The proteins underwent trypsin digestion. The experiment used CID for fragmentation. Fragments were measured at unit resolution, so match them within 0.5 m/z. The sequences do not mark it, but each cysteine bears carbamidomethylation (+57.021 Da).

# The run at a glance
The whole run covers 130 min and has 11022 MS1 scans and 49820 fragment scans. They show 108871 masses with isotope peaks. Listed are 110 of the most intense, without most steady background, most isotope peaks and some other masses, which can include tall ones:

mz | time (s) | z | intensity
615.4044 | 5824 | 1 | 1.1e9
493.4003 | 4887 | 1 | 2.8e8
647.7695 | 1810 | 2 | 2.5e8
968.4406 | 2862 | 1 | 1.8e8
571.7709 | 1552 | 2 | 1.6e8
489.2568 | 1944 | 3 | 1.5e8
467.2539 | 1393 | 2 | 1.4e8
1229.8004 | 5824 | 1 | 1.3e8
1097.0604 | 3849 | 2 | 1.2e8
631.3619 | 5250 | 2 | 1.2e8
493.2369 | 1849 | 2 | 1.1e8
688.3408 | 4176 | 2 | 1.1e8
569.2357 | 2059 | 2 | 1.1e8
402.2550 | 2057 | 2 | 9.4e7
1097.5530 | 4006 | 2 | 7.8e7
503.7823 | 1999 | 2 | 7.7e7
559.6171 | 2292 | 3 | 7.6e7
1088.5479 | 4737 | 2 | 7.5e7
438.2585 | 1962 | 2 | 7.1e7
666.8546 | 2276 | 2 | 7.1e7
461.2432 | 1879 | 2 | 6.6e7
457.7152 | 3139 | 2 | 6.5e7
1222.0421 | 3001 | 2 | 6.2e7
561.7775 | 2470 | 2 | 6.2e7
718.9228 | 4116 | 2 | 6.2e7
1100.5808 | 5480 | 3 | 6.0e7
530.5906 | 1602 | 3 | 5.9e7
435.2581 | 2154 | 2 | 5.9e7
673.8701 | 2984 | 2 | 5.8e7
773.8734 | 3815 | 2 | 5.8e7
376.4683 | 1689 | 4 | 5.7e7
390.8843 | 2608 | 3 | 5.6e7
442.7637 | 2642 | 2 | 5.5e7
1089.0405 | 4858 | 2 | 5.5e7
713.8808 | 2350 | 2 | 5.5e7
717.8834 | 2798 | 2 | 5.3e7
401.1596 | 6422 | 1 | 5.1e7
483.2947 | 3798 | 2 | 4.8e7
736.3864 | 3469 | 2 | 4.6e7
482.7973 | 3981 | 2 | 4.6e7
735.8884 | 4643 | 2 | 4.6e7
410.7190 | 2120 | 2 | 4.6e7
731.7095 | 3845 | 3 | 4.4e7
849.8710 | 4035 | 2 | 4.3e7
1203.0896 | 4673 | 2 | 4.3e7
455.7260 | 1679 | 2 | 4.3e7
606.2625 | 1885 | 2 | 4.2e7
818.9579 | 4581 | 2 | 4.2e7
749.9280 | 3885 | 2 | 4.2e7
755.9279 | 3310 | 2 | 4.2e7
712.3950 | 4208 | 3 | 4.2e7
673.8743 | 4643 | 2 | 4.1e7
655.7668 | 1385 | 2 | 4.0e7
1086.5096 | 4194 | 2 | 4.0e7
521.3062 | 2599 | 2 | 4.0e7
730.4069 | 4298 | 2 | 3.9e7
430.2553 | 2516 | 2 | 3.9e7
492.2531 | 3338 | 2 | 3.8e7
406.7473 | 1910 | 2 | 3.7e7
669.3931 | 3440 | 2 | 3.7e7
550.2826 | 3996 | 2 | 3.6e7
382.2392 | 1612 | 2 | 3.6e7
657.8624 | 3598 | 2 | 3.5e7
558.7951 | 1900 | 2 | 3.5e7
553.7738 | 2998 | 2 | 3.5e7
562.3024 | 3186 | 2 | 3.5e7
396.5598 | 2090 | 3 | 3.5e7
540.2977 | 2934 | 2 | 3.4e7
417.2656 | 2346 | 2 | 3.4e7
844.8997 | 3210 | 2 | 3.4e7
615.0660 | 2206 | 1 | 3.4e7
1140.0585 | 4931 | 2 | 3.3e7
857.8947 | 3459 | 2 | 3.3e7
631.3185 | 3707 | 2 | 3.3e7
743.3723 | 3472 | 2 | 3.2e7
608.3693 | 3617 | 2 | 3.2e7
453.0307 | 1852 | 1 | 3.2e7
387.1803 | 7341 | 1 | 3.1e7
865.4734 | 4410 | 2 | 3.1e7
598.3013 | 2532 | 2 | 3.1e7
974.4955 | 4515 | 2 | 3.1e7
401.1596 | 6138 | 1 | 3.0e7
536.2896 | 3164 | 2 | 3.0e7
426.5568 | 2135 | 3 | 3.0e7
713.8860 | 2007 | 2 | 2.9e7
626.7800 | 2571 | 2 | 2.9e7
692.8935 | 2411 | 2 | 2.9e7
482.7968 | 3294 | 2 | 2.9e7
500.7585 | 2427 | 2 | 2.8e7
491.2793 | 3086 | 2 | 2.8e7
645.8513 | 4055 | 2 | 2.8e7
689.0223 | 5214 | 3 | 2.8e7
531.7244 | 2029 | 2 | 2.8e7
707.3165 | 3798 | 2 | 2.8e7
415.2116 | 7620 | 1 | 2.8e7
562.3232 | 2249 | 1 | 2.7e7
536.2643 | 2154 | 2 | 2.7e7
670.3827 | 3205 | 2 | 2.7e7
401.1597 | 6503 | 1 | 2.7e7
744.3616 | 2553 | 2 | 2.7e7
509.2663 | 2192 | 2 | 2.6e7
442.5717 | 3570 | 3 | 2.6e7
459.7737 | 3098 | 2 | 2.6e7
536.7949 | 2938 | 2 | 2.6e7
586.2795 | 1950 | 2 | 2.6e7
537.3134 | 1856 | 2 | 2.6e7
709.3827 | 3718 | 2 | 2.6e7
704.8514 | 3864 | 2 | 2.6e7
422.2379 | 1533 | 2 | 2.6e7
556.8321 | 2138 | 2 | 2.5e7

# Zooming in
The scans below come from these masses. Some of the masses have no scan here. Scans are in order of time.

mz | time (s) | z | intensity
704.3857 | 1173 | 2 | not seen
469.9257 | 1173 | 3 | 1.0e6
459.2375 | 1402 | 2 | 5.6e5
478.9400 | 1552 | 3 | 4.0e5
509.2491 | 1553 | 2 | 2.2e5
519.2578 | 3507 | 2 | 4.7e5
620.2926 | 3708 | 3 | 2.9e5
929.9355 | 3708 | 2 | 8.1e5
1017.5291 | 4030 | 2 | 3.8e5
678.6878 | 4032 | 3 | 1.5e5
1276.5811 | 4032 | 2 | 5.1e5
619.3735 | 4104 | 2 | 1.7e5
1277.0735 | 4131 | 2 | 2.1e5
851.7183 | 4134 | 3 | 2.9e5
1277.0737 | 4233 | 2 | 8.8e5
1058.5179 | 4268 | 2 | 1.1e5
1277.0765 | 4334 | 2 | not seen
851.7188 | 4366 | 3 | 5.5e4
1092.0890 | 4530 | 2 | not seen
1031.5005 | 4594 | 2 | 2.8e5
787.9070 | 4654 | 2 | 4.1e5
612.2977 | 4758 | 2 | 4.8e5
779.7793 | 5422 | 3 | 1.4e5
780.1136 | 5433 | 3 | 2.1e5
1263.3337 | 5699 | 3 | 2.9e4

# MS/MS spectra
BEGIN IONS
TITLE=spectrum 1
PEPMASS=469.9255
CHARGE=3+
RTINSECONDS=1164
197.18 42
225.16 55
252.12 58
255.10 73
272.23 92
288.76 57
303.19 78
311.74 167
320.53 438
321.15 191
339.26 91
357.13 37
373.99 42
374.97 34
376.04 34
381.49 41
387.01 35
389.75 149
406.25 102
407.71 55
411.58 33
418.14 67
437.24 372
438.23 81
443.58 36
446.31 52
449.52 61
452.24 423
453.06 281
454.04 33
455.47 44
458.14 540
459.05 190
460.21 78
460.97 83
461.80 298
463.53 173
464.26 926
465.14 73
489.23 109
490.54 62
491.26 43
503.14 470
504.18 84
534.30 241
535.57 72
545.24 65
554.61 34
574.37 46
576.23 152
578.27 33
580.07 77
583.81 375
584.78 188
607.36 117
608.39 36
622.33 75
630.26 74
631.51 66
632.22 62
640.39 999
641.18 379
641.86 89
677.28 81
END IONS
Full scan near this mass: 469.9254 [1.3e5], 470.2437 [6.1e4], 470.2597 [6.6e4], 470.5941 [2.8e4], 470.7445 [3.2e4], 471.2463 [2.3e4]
Leading candidate: KLVSMATTSADRK
Confidence: 0.99
Peak annotations: y2 at 303.19 | y3 at 418.14 | y4 at 489.23 | y5 at 576.23 | y6 at 677.28 | y6^2 at 339.26 | y10^2 at 534.30 | y11^2 at 583.81 | y12^2 at 640.39 | b6 at 630.26 | y7^2 or y11^3 at 389.75 | parent-H2O^3 at 464.26

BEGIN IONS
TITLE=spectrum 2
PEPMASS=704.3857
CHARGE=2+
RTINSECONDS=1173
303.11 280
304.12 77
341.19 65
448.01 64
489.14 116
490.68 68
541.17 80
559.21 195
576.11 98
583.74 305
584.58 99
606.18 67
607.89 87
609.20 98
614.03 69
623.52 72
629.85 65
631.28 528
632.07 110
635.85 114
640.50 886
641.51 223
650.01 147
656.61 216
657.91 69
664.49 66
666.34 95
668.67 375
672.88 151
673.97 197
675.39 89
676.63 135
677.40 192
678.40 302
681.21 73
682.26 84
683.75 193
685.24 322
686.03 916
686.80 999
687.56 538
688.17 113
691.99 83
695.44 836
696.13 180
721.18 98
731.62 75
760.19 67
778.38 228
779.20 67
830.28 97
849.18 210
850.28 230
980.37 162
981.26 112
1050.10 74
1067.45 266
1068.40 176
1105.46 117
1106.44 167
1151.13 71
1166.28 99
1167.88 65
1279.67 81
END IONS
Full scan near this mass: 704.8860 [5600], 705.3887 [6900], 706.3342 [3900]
Same neutral mass as scan 1, in a different charge state and at about the same time. The peaks in common include scan 1's y2, y4, y5, y6, y11^2 and y12^2.
Leading candidate: KLVSMATTSADRK
Confidence: 0.99
Peak annotations: y2 at 303.11 | y4 at 489.14 | y5 at 576.11 | y6 at 677.40 | y7 at 778.38 | y9 at 980.37 | y9^2 at 490.68 | y10 at 1067.45 | y11^2 at 583.74 | y12 at 1279.67 | y12^2 at 640.50 | b3 at 341.19 | b5 at 559.21 | b11 at 1105.46 | y7-H2O at 760.19 | b5-H2O at 541.17 | b12^2 or y12-H2O^2 at 631.28 | parent-H2O^2 at 695.44 | y7 isotope at 779.20 | y9 isotope at 981.26 | y10 isotope at 1068.40

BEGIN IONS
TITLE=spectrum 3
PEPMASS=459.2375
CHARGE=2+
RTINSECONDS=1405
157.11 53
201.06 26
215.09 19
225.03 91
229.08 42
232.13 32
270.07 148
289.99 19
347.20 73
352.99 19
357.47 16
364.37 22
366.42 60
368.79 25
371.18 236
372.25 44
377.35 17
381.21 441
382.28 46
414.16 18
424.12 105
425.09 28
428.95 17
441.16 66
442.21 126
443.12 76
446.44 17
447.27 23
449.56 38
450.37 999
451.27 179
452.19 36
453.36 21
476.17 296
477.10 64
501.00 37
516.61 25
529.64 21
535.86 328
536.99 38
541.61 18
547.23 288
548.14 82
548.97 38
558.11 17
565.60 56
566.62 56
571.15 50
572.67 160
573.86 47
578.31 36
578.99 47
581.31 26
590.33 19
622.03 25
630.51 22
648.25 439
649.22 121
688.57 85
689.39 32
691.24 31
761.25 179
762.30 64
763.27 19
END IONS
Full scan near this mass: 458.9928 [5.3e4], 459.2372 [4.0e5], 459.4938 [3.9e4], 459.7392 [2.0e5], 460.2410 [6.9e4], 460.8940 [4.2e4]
Leading candidate: GVLTAEDGR
Confidence: 0.99
Peak annotations: y2 at 232.13 | y3 at 347.20 | y4 at 476.17 | y5 at 547.23 | y6 at 648.25 | y7 at 761.25 | y7^2 at 381.21 | b3 at 270.07 | b4 at 371.18 | b5 at 442.21 | b5-H2O at 424.12 | parent-H2O^2 at 450.37 | b4 isotope at 372.25 | b5-H2O isotope at 425.09 | y4 isotope at 477.10 | y5 isotope at 548.14 | y6 isotope at 649.22 | y7 isotope at 762.30

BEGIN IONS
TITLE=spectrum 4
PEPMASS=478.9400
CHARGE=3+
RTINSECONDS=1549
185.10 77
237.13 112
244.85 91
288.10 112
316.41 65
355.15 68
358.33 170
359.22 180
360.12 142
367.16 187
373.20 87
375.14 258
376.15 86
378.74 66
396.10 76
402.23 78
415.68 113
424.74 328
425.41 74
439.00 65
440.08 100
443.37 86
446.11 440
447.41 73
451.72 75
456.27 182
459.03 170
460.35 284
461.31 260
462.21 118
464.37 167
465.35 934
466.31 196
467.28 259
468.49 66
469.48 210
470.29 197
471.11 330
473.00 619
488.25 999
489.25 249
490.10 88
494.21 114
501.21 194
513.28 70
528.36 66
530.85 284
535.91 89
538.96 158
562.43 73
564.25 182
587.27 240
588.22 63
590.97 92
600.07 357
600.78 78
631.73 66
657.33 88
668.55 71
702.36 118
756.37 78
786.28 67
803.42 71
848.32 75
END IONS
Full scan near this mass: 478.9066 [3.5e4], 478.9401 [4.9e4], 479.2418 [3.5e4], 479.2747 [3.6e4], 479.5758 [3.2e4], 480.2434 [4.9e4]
Leading candidate: VHKVPATDVEALR
Confidence: 0.99
Peak annotations: y2 at 288.10 | y3 at 359.22 | y4 at 488.25 | y4^2 at 244.85 | y5 at 587.27 | y6 at 702.36 | y7 at 803.42 | y7^2 at 402.23 | y10^2 at 535.91 | y11^2 at 600.07 | y12^2 at 668.55 | y12^3 at 446.11 | b2 at 237.13 | b4 at 464.37 | b7^2 at 367.16 | b8 at 848.32 | b8^2 at 424.74 | b10^2 at 538.96 | b7-H2O^2 at 358.33 | b9-H2O^2 at 465.35 | parent-H2O^3 at 473.00 | y4 isotope at 489.25 | y5 isotope at 588.22

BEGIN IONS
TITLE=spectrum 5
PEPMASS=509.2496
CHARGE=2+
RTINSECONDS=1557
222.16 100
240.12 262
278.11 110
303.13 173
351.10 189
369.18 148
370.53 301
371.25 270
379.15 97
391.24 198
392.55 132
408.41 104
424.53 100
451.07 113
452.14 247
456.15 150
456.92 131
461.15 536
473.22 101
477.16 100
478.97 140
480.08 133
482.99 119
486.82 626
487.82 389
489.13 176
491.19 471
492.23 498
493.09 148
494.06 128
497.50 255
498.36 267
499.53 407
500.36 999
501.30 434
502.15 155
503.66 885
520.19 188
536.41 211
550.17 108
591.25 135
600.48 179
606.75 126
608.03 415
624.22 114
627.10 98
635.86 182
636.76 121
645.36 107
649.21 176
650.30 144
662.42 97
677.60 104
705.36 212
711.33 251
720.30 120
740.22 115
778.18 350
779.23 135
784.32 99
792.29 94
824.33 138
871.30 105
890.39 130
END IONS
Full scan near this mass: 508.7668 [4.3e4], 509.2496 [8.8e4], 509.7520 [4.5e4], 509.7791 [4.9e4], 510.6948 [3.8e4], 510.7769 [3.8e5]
Leading candidate: [-17.0265]-QKEEELMK
Confidence: 0.99
Peak annotations: y2 at 278.11 | y3 at 391.24 | y4 at 520.19 | y5 at 649.21 | y6 at 778.18 | b2 at 240.12 | b3 at 369.18 | b4 at 498.36 | b5 at 627.10 | b6 at 740.22 | b7 at 871.30 | b2-H2O at 222.16 | b3-H2O at 351.10 | parent-H2O^2 at 500.36 | y6 isotope at 779.23

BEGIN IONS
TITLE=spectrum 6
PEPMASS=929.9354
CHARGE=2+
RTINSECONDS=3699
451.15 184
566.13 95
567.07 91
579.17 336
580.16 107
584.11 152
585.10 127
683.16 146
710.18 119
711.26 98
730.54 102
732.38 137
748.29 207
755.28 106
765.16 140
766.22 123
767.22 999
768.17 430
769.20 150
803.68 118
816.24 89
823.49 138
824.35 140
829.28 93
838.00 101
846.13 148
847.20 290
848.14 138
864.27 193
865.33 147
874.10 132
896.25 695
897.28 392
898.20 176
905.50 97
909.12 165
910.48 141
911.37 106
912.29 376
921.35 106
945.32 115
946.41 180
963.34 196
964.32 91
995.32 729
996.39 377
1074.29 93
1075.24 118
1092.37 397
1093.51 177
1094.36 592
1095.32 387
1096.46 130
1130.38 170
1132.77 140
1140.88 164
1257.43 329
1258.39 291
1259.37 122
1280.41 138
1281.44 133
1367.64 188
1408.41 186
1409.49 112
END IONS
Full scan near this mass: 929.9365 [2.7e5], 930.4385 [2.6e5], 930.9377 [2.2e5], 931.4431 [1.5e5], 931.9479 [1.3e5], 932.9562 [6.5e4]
Leading candidate: SAENSLYVVEGMQFER
Confidence: 0.99
Peak annotations: y3 at 451.15 | y4 at 579.17 | y5 at 710.18 | y6 at 767.22 | y7 at 896.25 | y8 at 995.32 | y9 at 1094.36 | y10 at 1257.43 | b7 at 765.16 | b8 at 864.27 | b9 at 963.34 | b10 at 1092.37 | b12 at 1280.41 | b13 at 1408.41 | b6-H2O at 584.11 | b8-NH3 at 847.20 | b9-H2O at 945.32 | b9-NH3 at 946.41 | b10-H2O at 1074.29 | y4 isotope at 580.16 | y6 isotope at 768.17 | b8-NH3 isotope at 848.14 | y7 isotope at 897.28 | b9 isotope at 964.32 | y8 isotope at 996.39 | b10 isotope at 1093.51 | y9 isotope at 1095.32 | y10 isotope at 1258.39 | b12 isotope at 1281.44 | b13 isotope at 1409.49

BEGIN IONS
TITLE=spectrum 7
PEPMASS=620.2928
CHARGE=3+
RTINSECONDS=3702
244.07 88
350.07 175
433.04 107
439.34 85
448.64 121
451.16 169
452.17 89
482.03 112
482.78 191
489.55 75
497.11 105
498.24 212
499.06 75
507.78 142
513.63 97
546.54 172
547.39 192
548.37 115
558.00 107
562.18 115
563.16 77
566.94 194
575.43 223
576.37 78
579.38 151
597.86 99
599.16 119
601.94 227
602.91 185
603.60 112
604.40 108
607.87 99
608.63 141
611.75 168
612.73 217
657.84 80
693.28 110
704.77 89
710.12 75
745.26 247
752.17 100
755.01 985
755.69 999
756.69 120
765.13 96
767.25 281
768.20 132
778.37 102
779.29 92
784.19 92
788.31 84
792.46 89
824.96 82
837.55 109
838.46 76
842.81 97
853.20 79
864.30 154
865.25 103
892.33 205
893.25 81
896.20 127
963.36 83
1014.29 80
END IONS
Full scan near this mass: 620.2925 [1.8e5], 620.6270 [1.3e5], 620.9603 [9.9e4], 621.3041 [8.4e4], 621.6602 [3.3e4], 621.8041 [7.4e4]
Same neutral mass as scan 6, at another charge and at about the same time. The peaks in common include scan 6's b7, b8, b9, y3, y4, y5, y6 and y7.
Leading candidate: SAENSLYVVEGMQFER
Confidence: 0.99
Peak annotations: y3 at 451.16 | y4 at 579.38 | y5 at 710.12 | y6 at 767.25 | y7 at 896.20 | y8^2 at 498.24 | b7 at 765.13 | b8 at 864.30 | b9 at 963.36 | b11^2 at 575.43 | b13^2 at 704.77 | b14^2 at 778.37 | b15^2 at 842.81 | y4-NH3 at 562.18 | y3-H2O or b8^2 at 433.04 | y6 isotope at 768.20 | b8 isotope at 865.25

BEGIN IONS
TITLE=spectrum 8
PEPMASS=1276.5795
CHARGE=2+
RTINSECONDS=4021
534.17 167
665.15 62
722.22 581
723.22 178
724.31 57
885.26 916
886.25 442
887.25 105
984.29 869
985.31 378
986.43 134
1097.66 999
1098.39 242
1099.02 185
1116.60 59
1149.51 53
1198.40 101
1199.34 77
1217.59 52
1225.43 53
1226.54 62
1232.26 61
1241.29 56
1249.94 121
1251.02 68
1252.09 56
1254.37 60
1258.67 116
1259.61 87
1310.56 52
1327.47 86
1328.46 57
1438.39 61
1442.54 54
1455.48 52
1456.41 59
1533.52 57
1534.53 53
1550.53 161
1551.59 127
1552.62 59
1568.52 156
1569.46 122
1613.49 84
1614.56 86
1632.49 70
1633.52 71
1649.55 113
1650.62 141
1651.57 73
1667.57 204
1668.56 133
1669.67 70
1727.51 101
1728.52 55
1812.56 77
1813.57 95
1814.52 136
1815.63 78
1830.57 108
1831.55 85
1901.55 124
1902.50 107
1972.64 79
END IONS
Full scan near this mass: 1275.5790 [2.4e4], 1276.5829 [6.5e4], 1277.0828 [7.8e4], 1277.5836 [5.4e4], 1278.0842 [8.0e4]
Leading candidate: FATFIASSNGNDETIVYGMAQCR
Confidence: 0.99
Peak annotations: y4 at 534.17 | y5 at 665.15 | y6 at 722.22 | y7 at 885.26 | y8 at 984.29 | y9 at 1097.66 | y10 at 1198.40 | y11 at 1327.47 | y12 at 1442.54 | y14 at 1613.49 | y15 at 1727.51 | y16 at 1814.52 | y17 at 1901.55 | y18 at 1972.64 | b12 at 1225.43 | b14 at 1455.48 | b15 at 1568.52 | b16 at 1667.57 | b17 at 1830.57 | y11-NH3 at 1310.56 | b14-NH3 at 1438.39 | b15-H2O at 1550.53 | b16-H2O at 1649.55 | b16-NH3 at 1650.62 | b17-H2O at 1812.56 | b17-NH3 at 1813.57 | y6 isotope at 723.22 | y7 isotope at 886.25 | y8 isotope at 985.31 | y10 isotope at 1199.34 | y11 isotope at 1328.46 | b14 isotope at 1456.41 | b15 isotope at 1569.46 | y14 isotope at 1614.56 | b16-NH3 isotope at 1651.57 | b16 isotope at 1668.56 | y15 isotope at 1728.52 | y16 isotope at 1815.63 | b17 isotope at 1831.55 | y17 isotope at 1902.50

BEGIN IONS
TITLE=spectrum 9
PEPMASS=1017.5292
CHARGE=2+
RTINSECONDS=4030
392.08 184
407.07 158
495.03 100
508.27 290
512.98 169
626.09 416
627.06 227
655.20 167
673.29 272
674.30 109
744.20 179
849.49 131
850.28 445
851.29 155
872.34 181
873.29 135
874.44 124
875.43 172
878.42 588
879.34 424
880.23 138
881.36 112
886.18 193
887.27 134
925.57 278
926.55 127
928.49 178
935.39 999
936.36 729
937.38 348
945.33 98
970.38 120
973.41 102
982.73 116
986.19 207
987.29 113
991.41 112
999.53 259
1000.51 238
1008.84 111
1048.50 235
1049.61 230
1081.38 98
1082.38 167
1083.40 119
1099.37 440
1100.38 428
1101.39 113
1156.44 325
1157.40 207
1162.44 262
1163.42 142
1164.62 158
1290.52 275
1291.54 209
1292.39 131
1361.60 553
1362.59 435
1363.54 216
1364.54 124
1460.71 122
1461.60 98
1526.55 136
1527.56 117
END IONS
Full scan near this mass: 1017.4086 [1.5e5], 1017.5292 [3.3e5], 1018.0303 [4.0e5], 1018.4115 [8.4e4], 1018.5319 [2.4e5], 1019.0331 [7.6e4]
Leading candidate: AITCGAVAQNLGPCITFLK
Confidence: 0.99
Peak annotations: y3 at 407.07 | y4 at 508.27 | y7 at 878.42 | y8 at 935.39 | y9 at 1048.50 | y10 at 1162.44 | y11 at 1290.52 | y12 at 1361.60 | y13 at 1460.71 | y17^2 at 925.57 | b7 at 673.29 | b8 at 744.20 | b9 at 872.34 | b10 at 986.19 | b11 at 1099.37 | b12 at 1156.44 | b15 at 1526.55 | b7-H2O at 655.20 | b11-H2O at 1081.38 | b11-NH3 at 1082.38 | b7 isotope at 674.30 | y7 isotope at 879.34 | y8 isotope at 936.36 | b10 isotope at 987.29 | b11-NH3 isotope at 1083.40 | b12 isotope at 1157.40 | y10 isotope at 1163.42 | y11 isotope at 1291.54 | y12 isotope at 1362.59 | y13 isotope at 1461.60 | b15 isotope at 1527.56

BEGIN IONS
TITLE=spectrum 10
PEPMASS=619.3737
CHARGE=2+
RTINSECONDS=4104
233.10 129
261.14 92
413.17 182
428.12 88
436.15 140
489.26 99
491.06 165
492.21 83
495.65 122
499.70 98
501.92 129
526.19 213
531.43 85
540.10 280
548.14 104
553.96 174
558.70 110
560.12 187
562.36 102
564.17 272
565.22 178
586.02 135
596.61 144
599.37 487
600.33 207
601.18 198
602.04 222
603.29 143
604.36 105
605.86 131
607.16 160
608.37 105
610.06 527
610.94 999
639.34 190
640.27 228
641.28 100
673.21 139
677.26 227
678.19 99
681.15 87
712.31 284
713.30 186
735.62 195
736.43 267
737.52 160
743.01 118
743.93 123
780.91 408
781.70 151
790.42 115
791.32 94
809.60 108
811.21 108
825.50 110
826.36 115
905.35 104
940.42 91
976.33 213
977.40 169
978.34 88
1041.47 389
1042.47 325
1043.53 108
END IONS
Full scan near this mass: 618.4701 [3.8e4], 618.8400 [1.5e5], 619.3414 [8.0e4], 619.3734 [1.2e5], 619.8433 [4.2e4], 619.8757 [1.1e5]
Leading candidate: PVTDLIPLIEK
Confidence: 0.99
Peak annotations: y5 at 599.37 | y6 at 712.31 | y7 at 825.50 | y8 at 940.42 | y9 at 1041.47 | b4 at 413.17 | b5 at 526.19 | b6 at 639.34 | b7 at 736.43 | parent-H2O^2 at 610.06 | y5 isotope at 600.33 | b7 isotope at 737.52 | y9 isotope at 1042.47

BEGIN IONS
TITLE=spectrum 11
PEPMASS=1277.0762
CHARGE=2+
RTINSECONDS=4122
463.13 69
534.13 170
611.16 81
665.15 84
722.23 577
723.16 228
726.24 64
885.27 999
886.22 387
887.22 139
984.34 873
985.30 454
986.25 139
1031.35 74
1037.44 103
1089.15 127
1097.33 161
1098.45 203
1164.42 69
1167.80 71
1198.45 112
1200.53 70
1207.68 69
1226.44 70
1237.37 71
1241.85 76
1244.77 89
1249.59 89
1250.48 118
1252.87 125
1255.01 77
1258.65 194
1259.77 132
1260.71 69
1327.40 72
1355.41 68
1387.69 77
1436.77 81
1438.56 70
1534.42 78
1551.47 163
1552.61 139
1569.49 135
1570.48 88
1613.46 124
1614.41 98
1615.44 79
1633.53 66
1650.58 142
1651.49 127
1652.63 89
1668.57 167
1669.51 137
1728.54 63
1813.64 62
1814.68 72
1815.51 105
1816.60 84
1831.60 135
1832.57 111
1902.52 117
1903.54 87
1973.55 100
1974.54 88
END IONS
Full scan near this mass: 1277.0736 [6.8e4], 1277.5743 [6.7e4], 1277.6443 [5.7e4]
Compared with scan 8, the neutral mass is about 0.99 Da heavier. Shared peaks include scan 8's y4, y5, y6, y7, y8, y9, y10 and y14.
Leading candidate: FATFIASSN[+0.9840]GNDETIVYGMAQCR
Confidence: 0.90
Runners-up: FATFIASSNGN[+0.9840]DETIVYGMAQCR (0.05)
The peaks do not settle the modification site.
Peak annotations (top candidate): y3 at 463.13 | y4 at 534.13 | y5 at 665.15 | y6 at 722.23 | y7 at 885.27 | y8 at 984.34 | y9 at 1097.33 | y10 at 1198.45 | y14 at 1613.46 | y15 at 1728.54 | y16 at 1815.51 | y17 at 1902.52 | y18 at 1973.55 | y21^2 at 1167.80 | b12 at 1226.44 | b13 at 1355.41 | b15 at 1569.49 | b16 at 1668.57 | b17 at 1831.60 | b14-H2O at 1438.56 | b15-H2O at 1551.47 | b16-H2O at 1650.58 | b17-H2O at 1813.64 | y6 isotope at 723.16 | y7 isotope at 886.22 | y8 isotope at 985.30 | b15 isotope at 1570.48 | y14 isotope at 1614.41 | b16-H2O isotope at 1651.49 | b16 isotope at 1669.51 | y16 isotope at 1816.60 | b17 isotope at 1832.57 | y17 isotope at 1903.54 | y18 isotope at 1974.54

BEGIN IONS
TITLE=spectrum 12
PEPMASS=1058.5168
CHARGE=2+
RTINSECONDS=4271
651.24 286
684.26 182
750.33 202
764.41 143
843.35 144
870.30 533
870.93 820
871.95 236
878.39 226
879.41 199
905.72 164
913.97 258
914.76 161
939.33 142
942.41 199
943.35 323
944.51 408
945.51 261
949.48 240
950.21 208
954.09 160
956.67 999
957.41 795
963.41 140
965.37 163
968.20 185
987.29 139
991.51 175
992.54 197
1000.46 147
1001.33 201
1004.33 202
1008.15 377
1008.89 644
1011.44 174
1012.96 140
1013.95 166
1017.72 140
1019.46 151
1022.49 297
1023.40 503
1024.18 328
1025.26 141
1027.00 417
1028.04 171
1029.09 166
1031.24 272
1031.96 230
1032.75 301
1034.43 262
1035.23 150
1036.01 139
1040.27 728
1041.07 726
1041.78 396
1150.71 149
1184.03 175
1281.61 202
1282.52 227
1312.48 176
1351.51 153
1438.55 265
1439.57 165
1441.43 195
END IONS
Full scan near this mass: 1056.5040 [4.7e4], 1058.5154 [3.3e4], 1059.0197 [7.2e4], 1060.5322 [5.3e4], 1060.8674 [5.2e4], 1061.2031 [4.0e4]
Leading candidate: ILFTSLCHSDVYFWEAK
Confidence: 0.50
Runners-up: something unlisted (0.50)
Peak annotations: y6 at 843.35 | y7 at 942.41 | y10 at 1281.61 | y11 at 1441.43

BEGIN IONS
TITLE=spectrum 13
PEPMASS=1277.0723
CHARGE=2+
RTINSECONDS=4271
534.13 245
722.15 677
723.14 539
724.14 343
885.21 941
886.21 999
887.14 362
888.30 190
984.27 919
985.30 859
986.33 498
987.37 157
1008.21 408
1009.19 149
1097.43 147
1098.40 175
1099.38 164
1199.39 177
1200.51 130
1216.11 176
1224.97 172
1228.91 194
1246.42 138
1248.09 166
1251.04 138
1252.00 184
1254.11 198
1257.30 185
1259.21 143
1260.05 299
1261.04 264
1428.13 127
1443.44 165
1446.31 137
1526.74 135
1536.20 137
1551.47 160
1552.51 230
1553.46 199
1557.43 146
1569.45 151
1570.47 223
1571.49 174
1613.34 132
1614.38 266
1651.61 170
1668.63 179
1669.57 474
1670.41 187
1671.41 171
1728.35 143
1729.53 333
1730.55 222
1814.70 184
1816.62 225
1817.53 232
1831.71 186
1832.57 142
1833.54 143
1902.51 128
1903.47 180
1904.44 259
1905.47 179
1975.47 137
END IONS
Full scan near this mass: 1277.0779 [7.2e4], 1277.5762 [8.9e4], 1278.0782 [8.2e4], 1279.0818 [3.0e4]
Leading candidate: FATFIASSN[+0.9840]GNDETIVYGMAQCR
Confidence: 0.30
Runners-up: FATFIASSNGN[+0.9840]DETIVYGMAQCR (0.20); something unlisted (0.50)
The peaks do not settle the modification site.
Peak annotations (top candidate): y4 at 534.13 | y6 at 722.15 | y7 at 885.21 | y8 at 984.27 | y9 at 1097.43 | y14 at 1613.34 | y17 at 1902.51 | b15 at 1569.45 | b16 at 1668.63 | b17 at 1831.71 | b15-H2O at 1551.47 | b15-NH3 at 1552.51 | b16-NH3 at 1651.61 | b17-NH3 at 1814.70 | b15-NH3 isotope at 1553.46 | b17 isotope at 1832.57 | y17 isotope at 1903.47

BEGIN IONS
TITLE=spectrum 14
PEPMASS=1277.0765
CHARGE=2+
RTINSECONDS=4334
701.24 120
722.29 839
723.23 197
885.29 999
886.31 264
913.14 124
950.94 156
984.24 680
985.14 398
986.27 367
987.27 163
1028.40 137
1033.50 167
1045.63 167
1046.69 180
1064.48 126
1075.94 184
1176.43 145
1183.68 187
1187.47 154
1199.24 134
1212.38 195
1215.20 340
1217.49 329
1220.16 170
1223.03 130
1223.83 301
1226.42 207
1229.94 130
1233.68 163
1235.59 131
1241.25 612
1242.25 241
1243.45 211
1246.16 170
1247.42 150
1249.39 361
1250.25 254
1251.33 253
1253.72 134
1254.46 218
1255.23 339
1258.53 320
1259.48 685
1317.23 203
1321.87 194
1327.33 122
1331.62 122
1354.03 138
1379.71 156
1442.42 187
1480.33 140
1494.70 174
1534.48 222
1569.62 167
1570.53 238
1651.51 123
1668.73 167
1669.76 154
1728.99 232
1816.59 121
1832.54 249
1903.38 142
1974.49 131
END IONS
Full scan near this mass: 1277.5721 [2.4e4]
Leading candidate: FATFIASSN[+0.9840]GNDETIVYGMAQCR
Confidence: 0.45
Runners-up: FATFIASSNGN[+0.9840]DETIVYGMAQCR (0.10); something unlisted (0.45)
The peaks do not settle the modification site.
Peak annotations (top candidate): y6 at 722.29 | y7 at 885.29 | y8 at 984.24 | y12 at 1442.42 | b12 at 1226.42 | b15 at 1569.62 | b16 at 1668.73 | y6 isotope at 723.23 | y7 isotope at 886.31 | y8 isotope at 985.14 | b16 isotope at 1669.76

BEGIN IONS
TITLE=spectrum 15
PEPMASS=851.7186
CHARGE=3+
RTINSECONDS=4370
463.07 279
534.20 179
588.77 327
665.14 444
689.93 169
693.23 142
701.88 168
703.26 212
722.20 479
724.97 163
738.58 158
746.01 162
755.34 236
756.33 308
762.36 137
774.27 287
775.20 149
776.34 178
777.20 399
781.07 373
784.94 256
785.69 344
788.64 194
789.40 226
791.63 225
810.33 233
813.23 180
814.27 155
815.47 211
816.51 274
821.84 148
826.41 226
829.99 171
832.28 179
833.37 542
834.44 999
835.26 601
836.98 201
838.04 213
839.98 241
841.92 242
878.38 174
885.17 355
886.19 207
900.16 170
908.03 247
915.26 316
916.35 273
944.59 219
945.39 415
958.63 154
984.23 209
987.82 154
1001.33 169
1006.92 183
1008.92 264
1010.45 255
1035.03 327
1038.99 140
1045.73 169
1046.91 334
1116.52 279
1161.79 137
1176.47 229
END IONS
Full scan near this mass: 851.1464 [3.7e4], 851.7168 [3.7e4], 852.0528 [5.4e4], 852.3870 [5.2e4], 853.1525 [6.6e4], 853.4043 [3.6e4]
The same neutral mass as scan 11, at another charge, but 4 min later. The peaks in common include scan 11's y3, y4, y5, y6, y7 and y8.
Leading candidate: FATFIASSN[+0.9840]GNDETIVYGMAQCR
Confidence: 0.50
Runners-up: FATFIASSNGN[+0.9840]DETIVYGMAQCR (0.10); something unlisted (0.40)
The peaks do not settle the modification site.
Peak annotations (top candidate): y3 at 463.07 | y4 at 534.20 | y5 at 665.14 | y6 at 722.20 | y7 at 885.17 | y8 at 984.23 | b15^2 at 785.69 | b18^2 at 945.39 | b19^2 at 1010.45 | y7 isotope at 886.19

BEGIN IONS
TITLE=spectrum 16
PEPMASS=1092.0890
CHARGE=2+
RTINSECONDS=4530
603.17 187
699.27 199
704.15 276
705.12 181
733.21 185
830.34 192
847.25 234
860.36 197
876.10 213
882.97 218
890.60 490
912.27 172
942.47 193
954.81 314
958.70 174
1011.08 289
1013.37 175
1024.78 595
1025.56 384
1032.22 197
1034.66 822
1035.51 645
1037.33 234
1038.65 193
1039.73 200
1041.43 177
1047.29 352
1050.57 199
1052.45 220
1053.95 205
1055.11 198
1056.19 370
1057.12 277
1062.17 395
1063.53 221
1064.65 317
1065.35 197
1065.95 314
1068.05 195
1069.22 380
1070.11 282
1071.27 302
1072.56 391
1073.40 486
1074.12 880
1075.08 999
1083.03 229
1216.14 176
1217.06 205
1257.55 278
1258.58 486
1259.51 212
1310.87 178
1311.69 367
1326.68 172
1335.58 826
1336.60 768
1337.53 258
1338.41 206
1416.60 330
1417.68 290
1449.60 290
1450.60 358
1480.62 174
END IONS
Leading candidate: QFCAIINPPQAAILAVGAAEK picked at isotope +1
Confidence: 0.35
Runners-up: LGNIQVLEGNLGEIRKNCR (0.15); something unlisted (0.50)
The evidence is split between these peptides.
Peak annotations (top candidate): y10 at 942.47 | y14 at 1335.58 | y15 at 1449.60 | b6 at 733.21 | b7 at 847.25 | b9 at 1041.43 | b12 at 1311.69 | b5-NH3 at 603.17 | b7-NH3 at 830.34 | y11 or a9 at 1013.37 | y14 isotope at 1336.60

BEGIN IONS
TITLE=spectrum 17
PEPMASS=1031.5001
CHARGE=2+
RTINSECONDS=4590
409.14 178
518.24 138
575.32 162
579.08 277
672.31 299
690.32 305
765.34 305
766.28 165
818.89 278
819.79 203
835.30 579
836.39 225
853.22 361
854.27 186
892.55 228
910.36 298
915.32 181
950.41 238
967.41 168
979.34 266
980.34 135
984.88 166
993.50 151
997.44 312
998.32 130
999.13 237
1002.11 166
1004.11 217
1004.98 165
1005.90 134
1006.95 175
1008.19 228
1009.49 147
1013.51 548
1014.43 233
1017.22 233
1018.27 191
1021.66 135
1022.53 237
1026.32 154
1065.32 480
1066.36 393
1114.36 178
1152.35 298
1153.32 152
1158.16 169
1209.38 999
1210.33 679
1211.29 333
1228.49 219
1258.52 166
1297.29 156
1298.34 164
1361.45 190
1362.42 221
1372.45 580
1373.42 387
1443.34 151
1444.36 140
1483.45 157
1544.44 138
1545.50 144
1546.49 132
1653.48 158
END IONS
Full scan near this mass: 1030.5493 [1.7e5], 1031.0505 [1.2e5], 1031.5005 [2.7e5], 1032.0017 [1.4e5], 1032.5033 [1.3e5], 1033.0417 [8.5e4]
Leading candidate: GALLYTAYGSN[+0.9840]GQWGLFDK
Confidence: 0.98
Peak annotations: y3 at 409.14 | y5 at 579.08 | y6 at 765.34 | y8 at 950.41 | y9 at 1065.32 | y10 at 1152.35 | y11 at 1209.38 | y12 at 1372.45 | y13 at 1443.34 | y14 at 1544.44 | y17^2 at 967.41 | b5 at 518.24 | b7 at 690.32 | b8 at 853.22 | b9 at 910.36 | b10 at 997.44 | b13 at 1297.29 | b14 at 1483.45 | b16 at 1653.48 | b7-H2O at 672.31 | b8-H2O at 835.30 | b10-H2O at 979.34 | parent-H2O^2 at 1022.53 | y6 isotope at 766.28 | b8-H2O isotope at 836.39 | b8 isotope at 854.27 | b10-H2O isotope at 980.34 | b10 isotope at 998.32 | y9 isotope at 1066.36 | y10 isotope at 1153.32 | y11 isotope at 1210.33 | y12 isotope at 1373.42 | y13 isotope at 1444.36 | y14 isotope at 1545.50

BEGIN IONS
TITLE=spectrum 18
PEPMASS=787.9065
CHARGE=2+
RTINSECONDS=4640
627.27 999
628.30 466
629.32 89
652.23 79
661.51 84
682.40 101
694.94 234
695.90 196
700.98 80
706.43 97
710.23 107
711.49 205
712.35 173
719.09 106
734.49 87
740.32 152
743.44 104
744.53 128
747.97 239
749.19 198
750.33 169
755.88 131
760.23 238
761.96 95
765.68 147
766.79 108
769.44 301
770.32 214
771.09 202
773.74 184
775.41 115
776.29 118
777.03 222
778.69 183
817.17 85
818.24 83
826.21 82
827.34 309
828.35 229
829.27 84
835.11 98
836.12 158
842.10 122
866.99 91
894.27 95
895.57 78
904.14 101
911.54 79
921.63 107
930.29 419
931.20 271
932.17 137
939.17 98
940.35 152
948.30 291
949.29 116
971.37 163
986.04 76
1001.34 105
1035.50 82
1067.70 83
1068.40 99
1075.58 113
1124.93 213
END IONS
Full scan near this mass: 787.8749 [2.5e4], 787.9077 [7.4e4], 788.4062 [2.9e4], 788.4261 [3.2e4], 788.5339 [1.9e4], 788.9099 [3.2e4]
Leading candidate: DDFEQLSIPILER
Confidence: 0.90
Peak annotations: y5 at 627.27 | y6 at 740.32 | y7 at 827.34 | b8 at 948.30 | b7-H2O at 817.17 | b8-H2O at 930.29 | parent-H2O^2 at 778.69 | y5 isotope at 628.30 | b8-H2O isotope at 931.20 | b8 isotope at 949.29

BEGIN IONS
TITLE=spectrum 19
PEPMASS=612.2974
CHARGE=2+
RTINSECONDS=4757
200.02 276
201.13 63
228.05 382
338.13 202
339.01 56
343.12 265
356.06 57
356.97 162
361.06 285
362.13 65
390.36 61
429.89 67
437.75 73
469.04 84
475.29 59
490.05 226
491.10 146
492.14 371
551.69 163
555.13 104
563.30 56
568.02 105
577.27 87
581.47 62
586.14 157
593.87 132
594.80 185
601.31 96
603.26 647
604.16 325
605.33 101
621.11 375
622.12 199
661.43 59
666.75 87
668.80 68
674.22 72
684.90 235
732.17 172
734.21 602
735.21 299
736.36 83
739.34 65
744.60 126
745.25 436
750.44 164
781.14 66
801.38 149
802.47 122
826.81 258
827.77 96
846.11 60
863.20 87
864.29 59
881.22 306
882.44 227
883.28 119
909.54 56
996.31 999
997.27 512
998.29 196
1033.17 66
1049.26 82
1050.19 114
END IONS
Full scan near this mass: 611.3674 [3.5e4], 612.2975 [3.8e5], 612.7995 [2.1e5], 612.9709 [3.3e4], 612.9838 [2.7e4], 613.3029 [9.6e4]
Leading candidate: no peptide assigned

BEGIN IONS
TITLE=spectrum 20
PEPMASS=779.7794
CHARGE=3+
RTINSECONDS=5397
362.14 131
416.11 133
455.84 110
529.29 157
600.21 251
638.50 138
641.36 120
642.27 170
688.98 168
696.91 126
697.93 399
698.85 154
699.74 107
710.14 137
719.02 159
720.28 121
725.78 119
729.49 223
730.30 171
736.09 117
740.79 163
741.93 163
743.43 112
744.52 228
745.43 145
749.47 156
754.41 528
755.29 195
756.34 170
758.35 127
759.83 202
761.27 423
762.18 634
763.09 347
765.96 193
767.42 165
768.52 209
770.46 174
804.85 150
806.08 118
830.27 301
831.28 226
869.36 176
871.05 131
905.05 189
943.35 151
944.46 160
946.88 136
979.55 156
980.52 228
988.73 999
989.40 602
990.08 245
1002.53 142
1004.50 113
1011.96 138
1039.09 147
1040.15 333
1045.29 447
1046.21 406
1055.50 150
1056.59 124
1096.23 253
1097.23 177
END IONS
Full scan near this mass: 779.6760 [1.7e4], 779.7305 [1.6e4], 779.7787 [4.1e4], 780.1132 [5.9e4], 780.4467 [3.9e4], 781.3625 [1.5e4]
Leading candidate: TFIPSHPPYIQLITEALVGLK
Confidence: 0.99
Peak annotations: y4 at 416.11 | y5 at 529.29 | y6 at 600.21 | y8 at 830.27 | y9 at 943.35 | y18^2 at 988.73 | y19^2 at 1045.29 | b3 at 362.14 | b11^2 at 641.36 | b12^2 at 697.93 | b13^2 at 754.41 | b14^2 at 804.85 | b15^2 at 869.36 | b16^2 at 905.05 | b20^2 at 1096.23 | b7-H2O at 762.18 | b7-H2O isotope at 763.09

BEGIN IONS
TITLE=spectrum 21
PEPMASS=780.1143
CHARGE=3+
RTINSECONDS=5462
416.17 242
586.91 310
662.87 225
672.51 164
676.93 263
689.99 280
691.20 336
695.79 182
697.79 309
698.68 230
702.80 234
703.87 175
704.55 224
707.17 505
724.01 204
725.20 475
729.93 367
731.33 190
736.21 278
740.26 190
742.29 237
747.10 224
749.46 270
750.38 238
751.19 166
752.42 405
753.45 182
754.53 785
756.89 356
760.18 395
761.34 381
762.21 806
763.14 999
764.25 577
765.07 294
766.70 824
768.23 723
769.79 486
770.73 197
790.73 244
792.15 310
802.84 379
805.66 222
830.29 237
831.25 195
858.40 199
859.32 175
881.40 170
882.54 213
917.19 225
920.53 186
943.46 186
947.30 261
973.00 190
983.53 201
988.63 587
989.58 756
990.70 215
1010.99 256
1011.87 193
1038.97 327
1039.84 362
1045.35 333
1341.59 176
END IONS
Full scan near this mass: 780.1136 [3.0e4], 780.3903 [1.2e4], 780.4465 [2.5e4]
Leading candidate: TFIPSHPPYIQLITEALVGLK picked at isotope +1
Confidence: 0.70
Runners-up: something unlisted (0.30)
Peak annotations: y4 at 416.17 | y8 at 830.29 | y9 at 943.46 | y13^2 at 731.33 | y18^2 at 988.63 | y19^2 at 1045.35 | b12^2 at 697.79 | b13^2 at 754.53 | b18^2 at 1010.99 | b19^2 at 1039.84

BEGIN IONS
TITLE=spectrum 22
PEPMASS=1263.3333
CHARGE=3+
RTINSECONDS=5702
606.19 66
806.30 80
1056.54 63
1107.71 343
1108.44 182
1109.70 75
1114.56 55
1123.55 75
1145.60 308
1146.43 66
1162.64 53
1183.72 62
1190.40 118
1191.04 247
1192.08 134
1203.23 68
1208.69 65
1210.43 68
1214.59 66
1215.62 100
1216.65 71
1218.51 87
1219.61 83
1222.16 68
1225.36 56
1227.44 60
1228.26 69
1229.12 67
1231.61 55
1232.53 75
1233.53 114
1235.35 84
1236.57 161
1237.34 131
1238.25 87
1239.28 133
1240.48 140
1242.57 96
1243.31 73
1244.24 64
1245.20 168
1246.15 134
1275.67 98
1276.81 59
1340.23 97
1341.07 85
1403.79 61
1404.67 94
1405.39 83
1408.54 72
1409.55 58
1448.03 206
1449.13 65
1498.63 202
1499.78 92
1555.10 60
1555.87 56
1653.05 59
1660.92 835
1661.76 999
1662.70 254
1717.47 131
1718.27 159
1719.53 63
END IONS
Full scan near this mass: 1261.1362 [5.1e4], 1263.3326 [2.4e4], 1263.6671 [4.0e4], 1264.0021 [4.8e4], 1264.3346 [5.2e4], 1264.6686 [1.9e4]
Leading candidate: AGLILPDLTSGAEGLPVSLVNDIDGEKGPPYFTYLR
Confidence: 0.90
Peak annotations: y8 at 1056.54 | y21^2 at 1191.04 | y23^2 at 1275.67 | y24^2 at 1340.23 | y26^2 at 1404.67 | y27^2 at 1448.03 | y28^2 at 1498.63 | y29^2 at 1555.10 | y31^2 at 1660.92 | y31^3 at 1107.71 | y32^2 at 1717.47 | y32^3 at 1145.60 | b12 at 1109.70 | b23^2 at 1123.55

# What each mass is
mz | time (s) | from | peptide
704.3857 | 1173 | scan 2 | KLVSMATTSADRK
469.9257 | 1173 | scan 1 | KLVSMATTSADRK
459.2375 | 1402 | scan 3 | GVLTAEDGR
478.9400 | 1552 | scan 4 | VHKVPATDVEALR
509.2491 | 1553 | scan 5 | [-17.0265]-QKEEELMK
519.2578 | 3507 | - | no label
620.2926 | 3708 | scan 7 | SAENSLYVVEGMQFER
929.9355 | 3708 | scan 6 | SAENSLYVVEGMQFER
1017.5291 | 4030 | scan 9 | AITCGAVAQNLGPCITFLK
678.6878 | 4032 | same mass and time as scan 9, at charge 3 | AITCGAVAQNLGPCITFLK
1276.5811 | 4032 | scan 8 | FATFIASSNGNDETIVYGMAQCR
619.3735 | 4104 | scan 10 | PVTDLIPLIEK
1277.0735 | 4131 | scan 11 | FATFIASSN[+0.9840]GNDETIVYGMAQCR (site uncertain)
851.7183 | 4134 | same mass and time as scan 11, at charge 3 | FATFIASSN[+0.9840]GNDETIVYGMAQCR (site uncertain)
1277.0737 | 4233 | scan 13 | FATFIASSN[+0.9840]GNDETIVYGMAQCR (only a guess)
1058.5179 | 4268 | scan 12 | ILFTSLCHSDVYFWEAK (uncertain)
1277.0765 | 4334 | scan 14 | FATFIASSN[+0.9840]GNDETIVYGMAQCR (only a guess)
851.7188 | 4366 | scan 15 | FATFIASSN[+0.9840]GNDETIVYGMAQCR (uncertain)
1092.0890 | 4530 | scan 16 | QFCAIINPPQAAILAVGAAEK picked at isotope +1 (only a guess)
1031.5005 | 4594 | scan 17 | GALLYTAYGSN[+0.9840]GQWGLFDK
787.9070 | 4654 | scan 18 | DDFEQLSIPILER
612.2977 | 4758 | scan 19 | no label
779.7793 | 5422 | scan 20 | TFIPSHPPYIQLITEALVGLK
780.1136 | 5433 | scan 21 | TFIPSHPPYIQLITEALVGLK picked at isotope +1 (uncertain)
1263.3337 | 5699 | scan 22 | AGLILPDLTSGAEGLPVSLVNDIDGEKGPPYFTYLR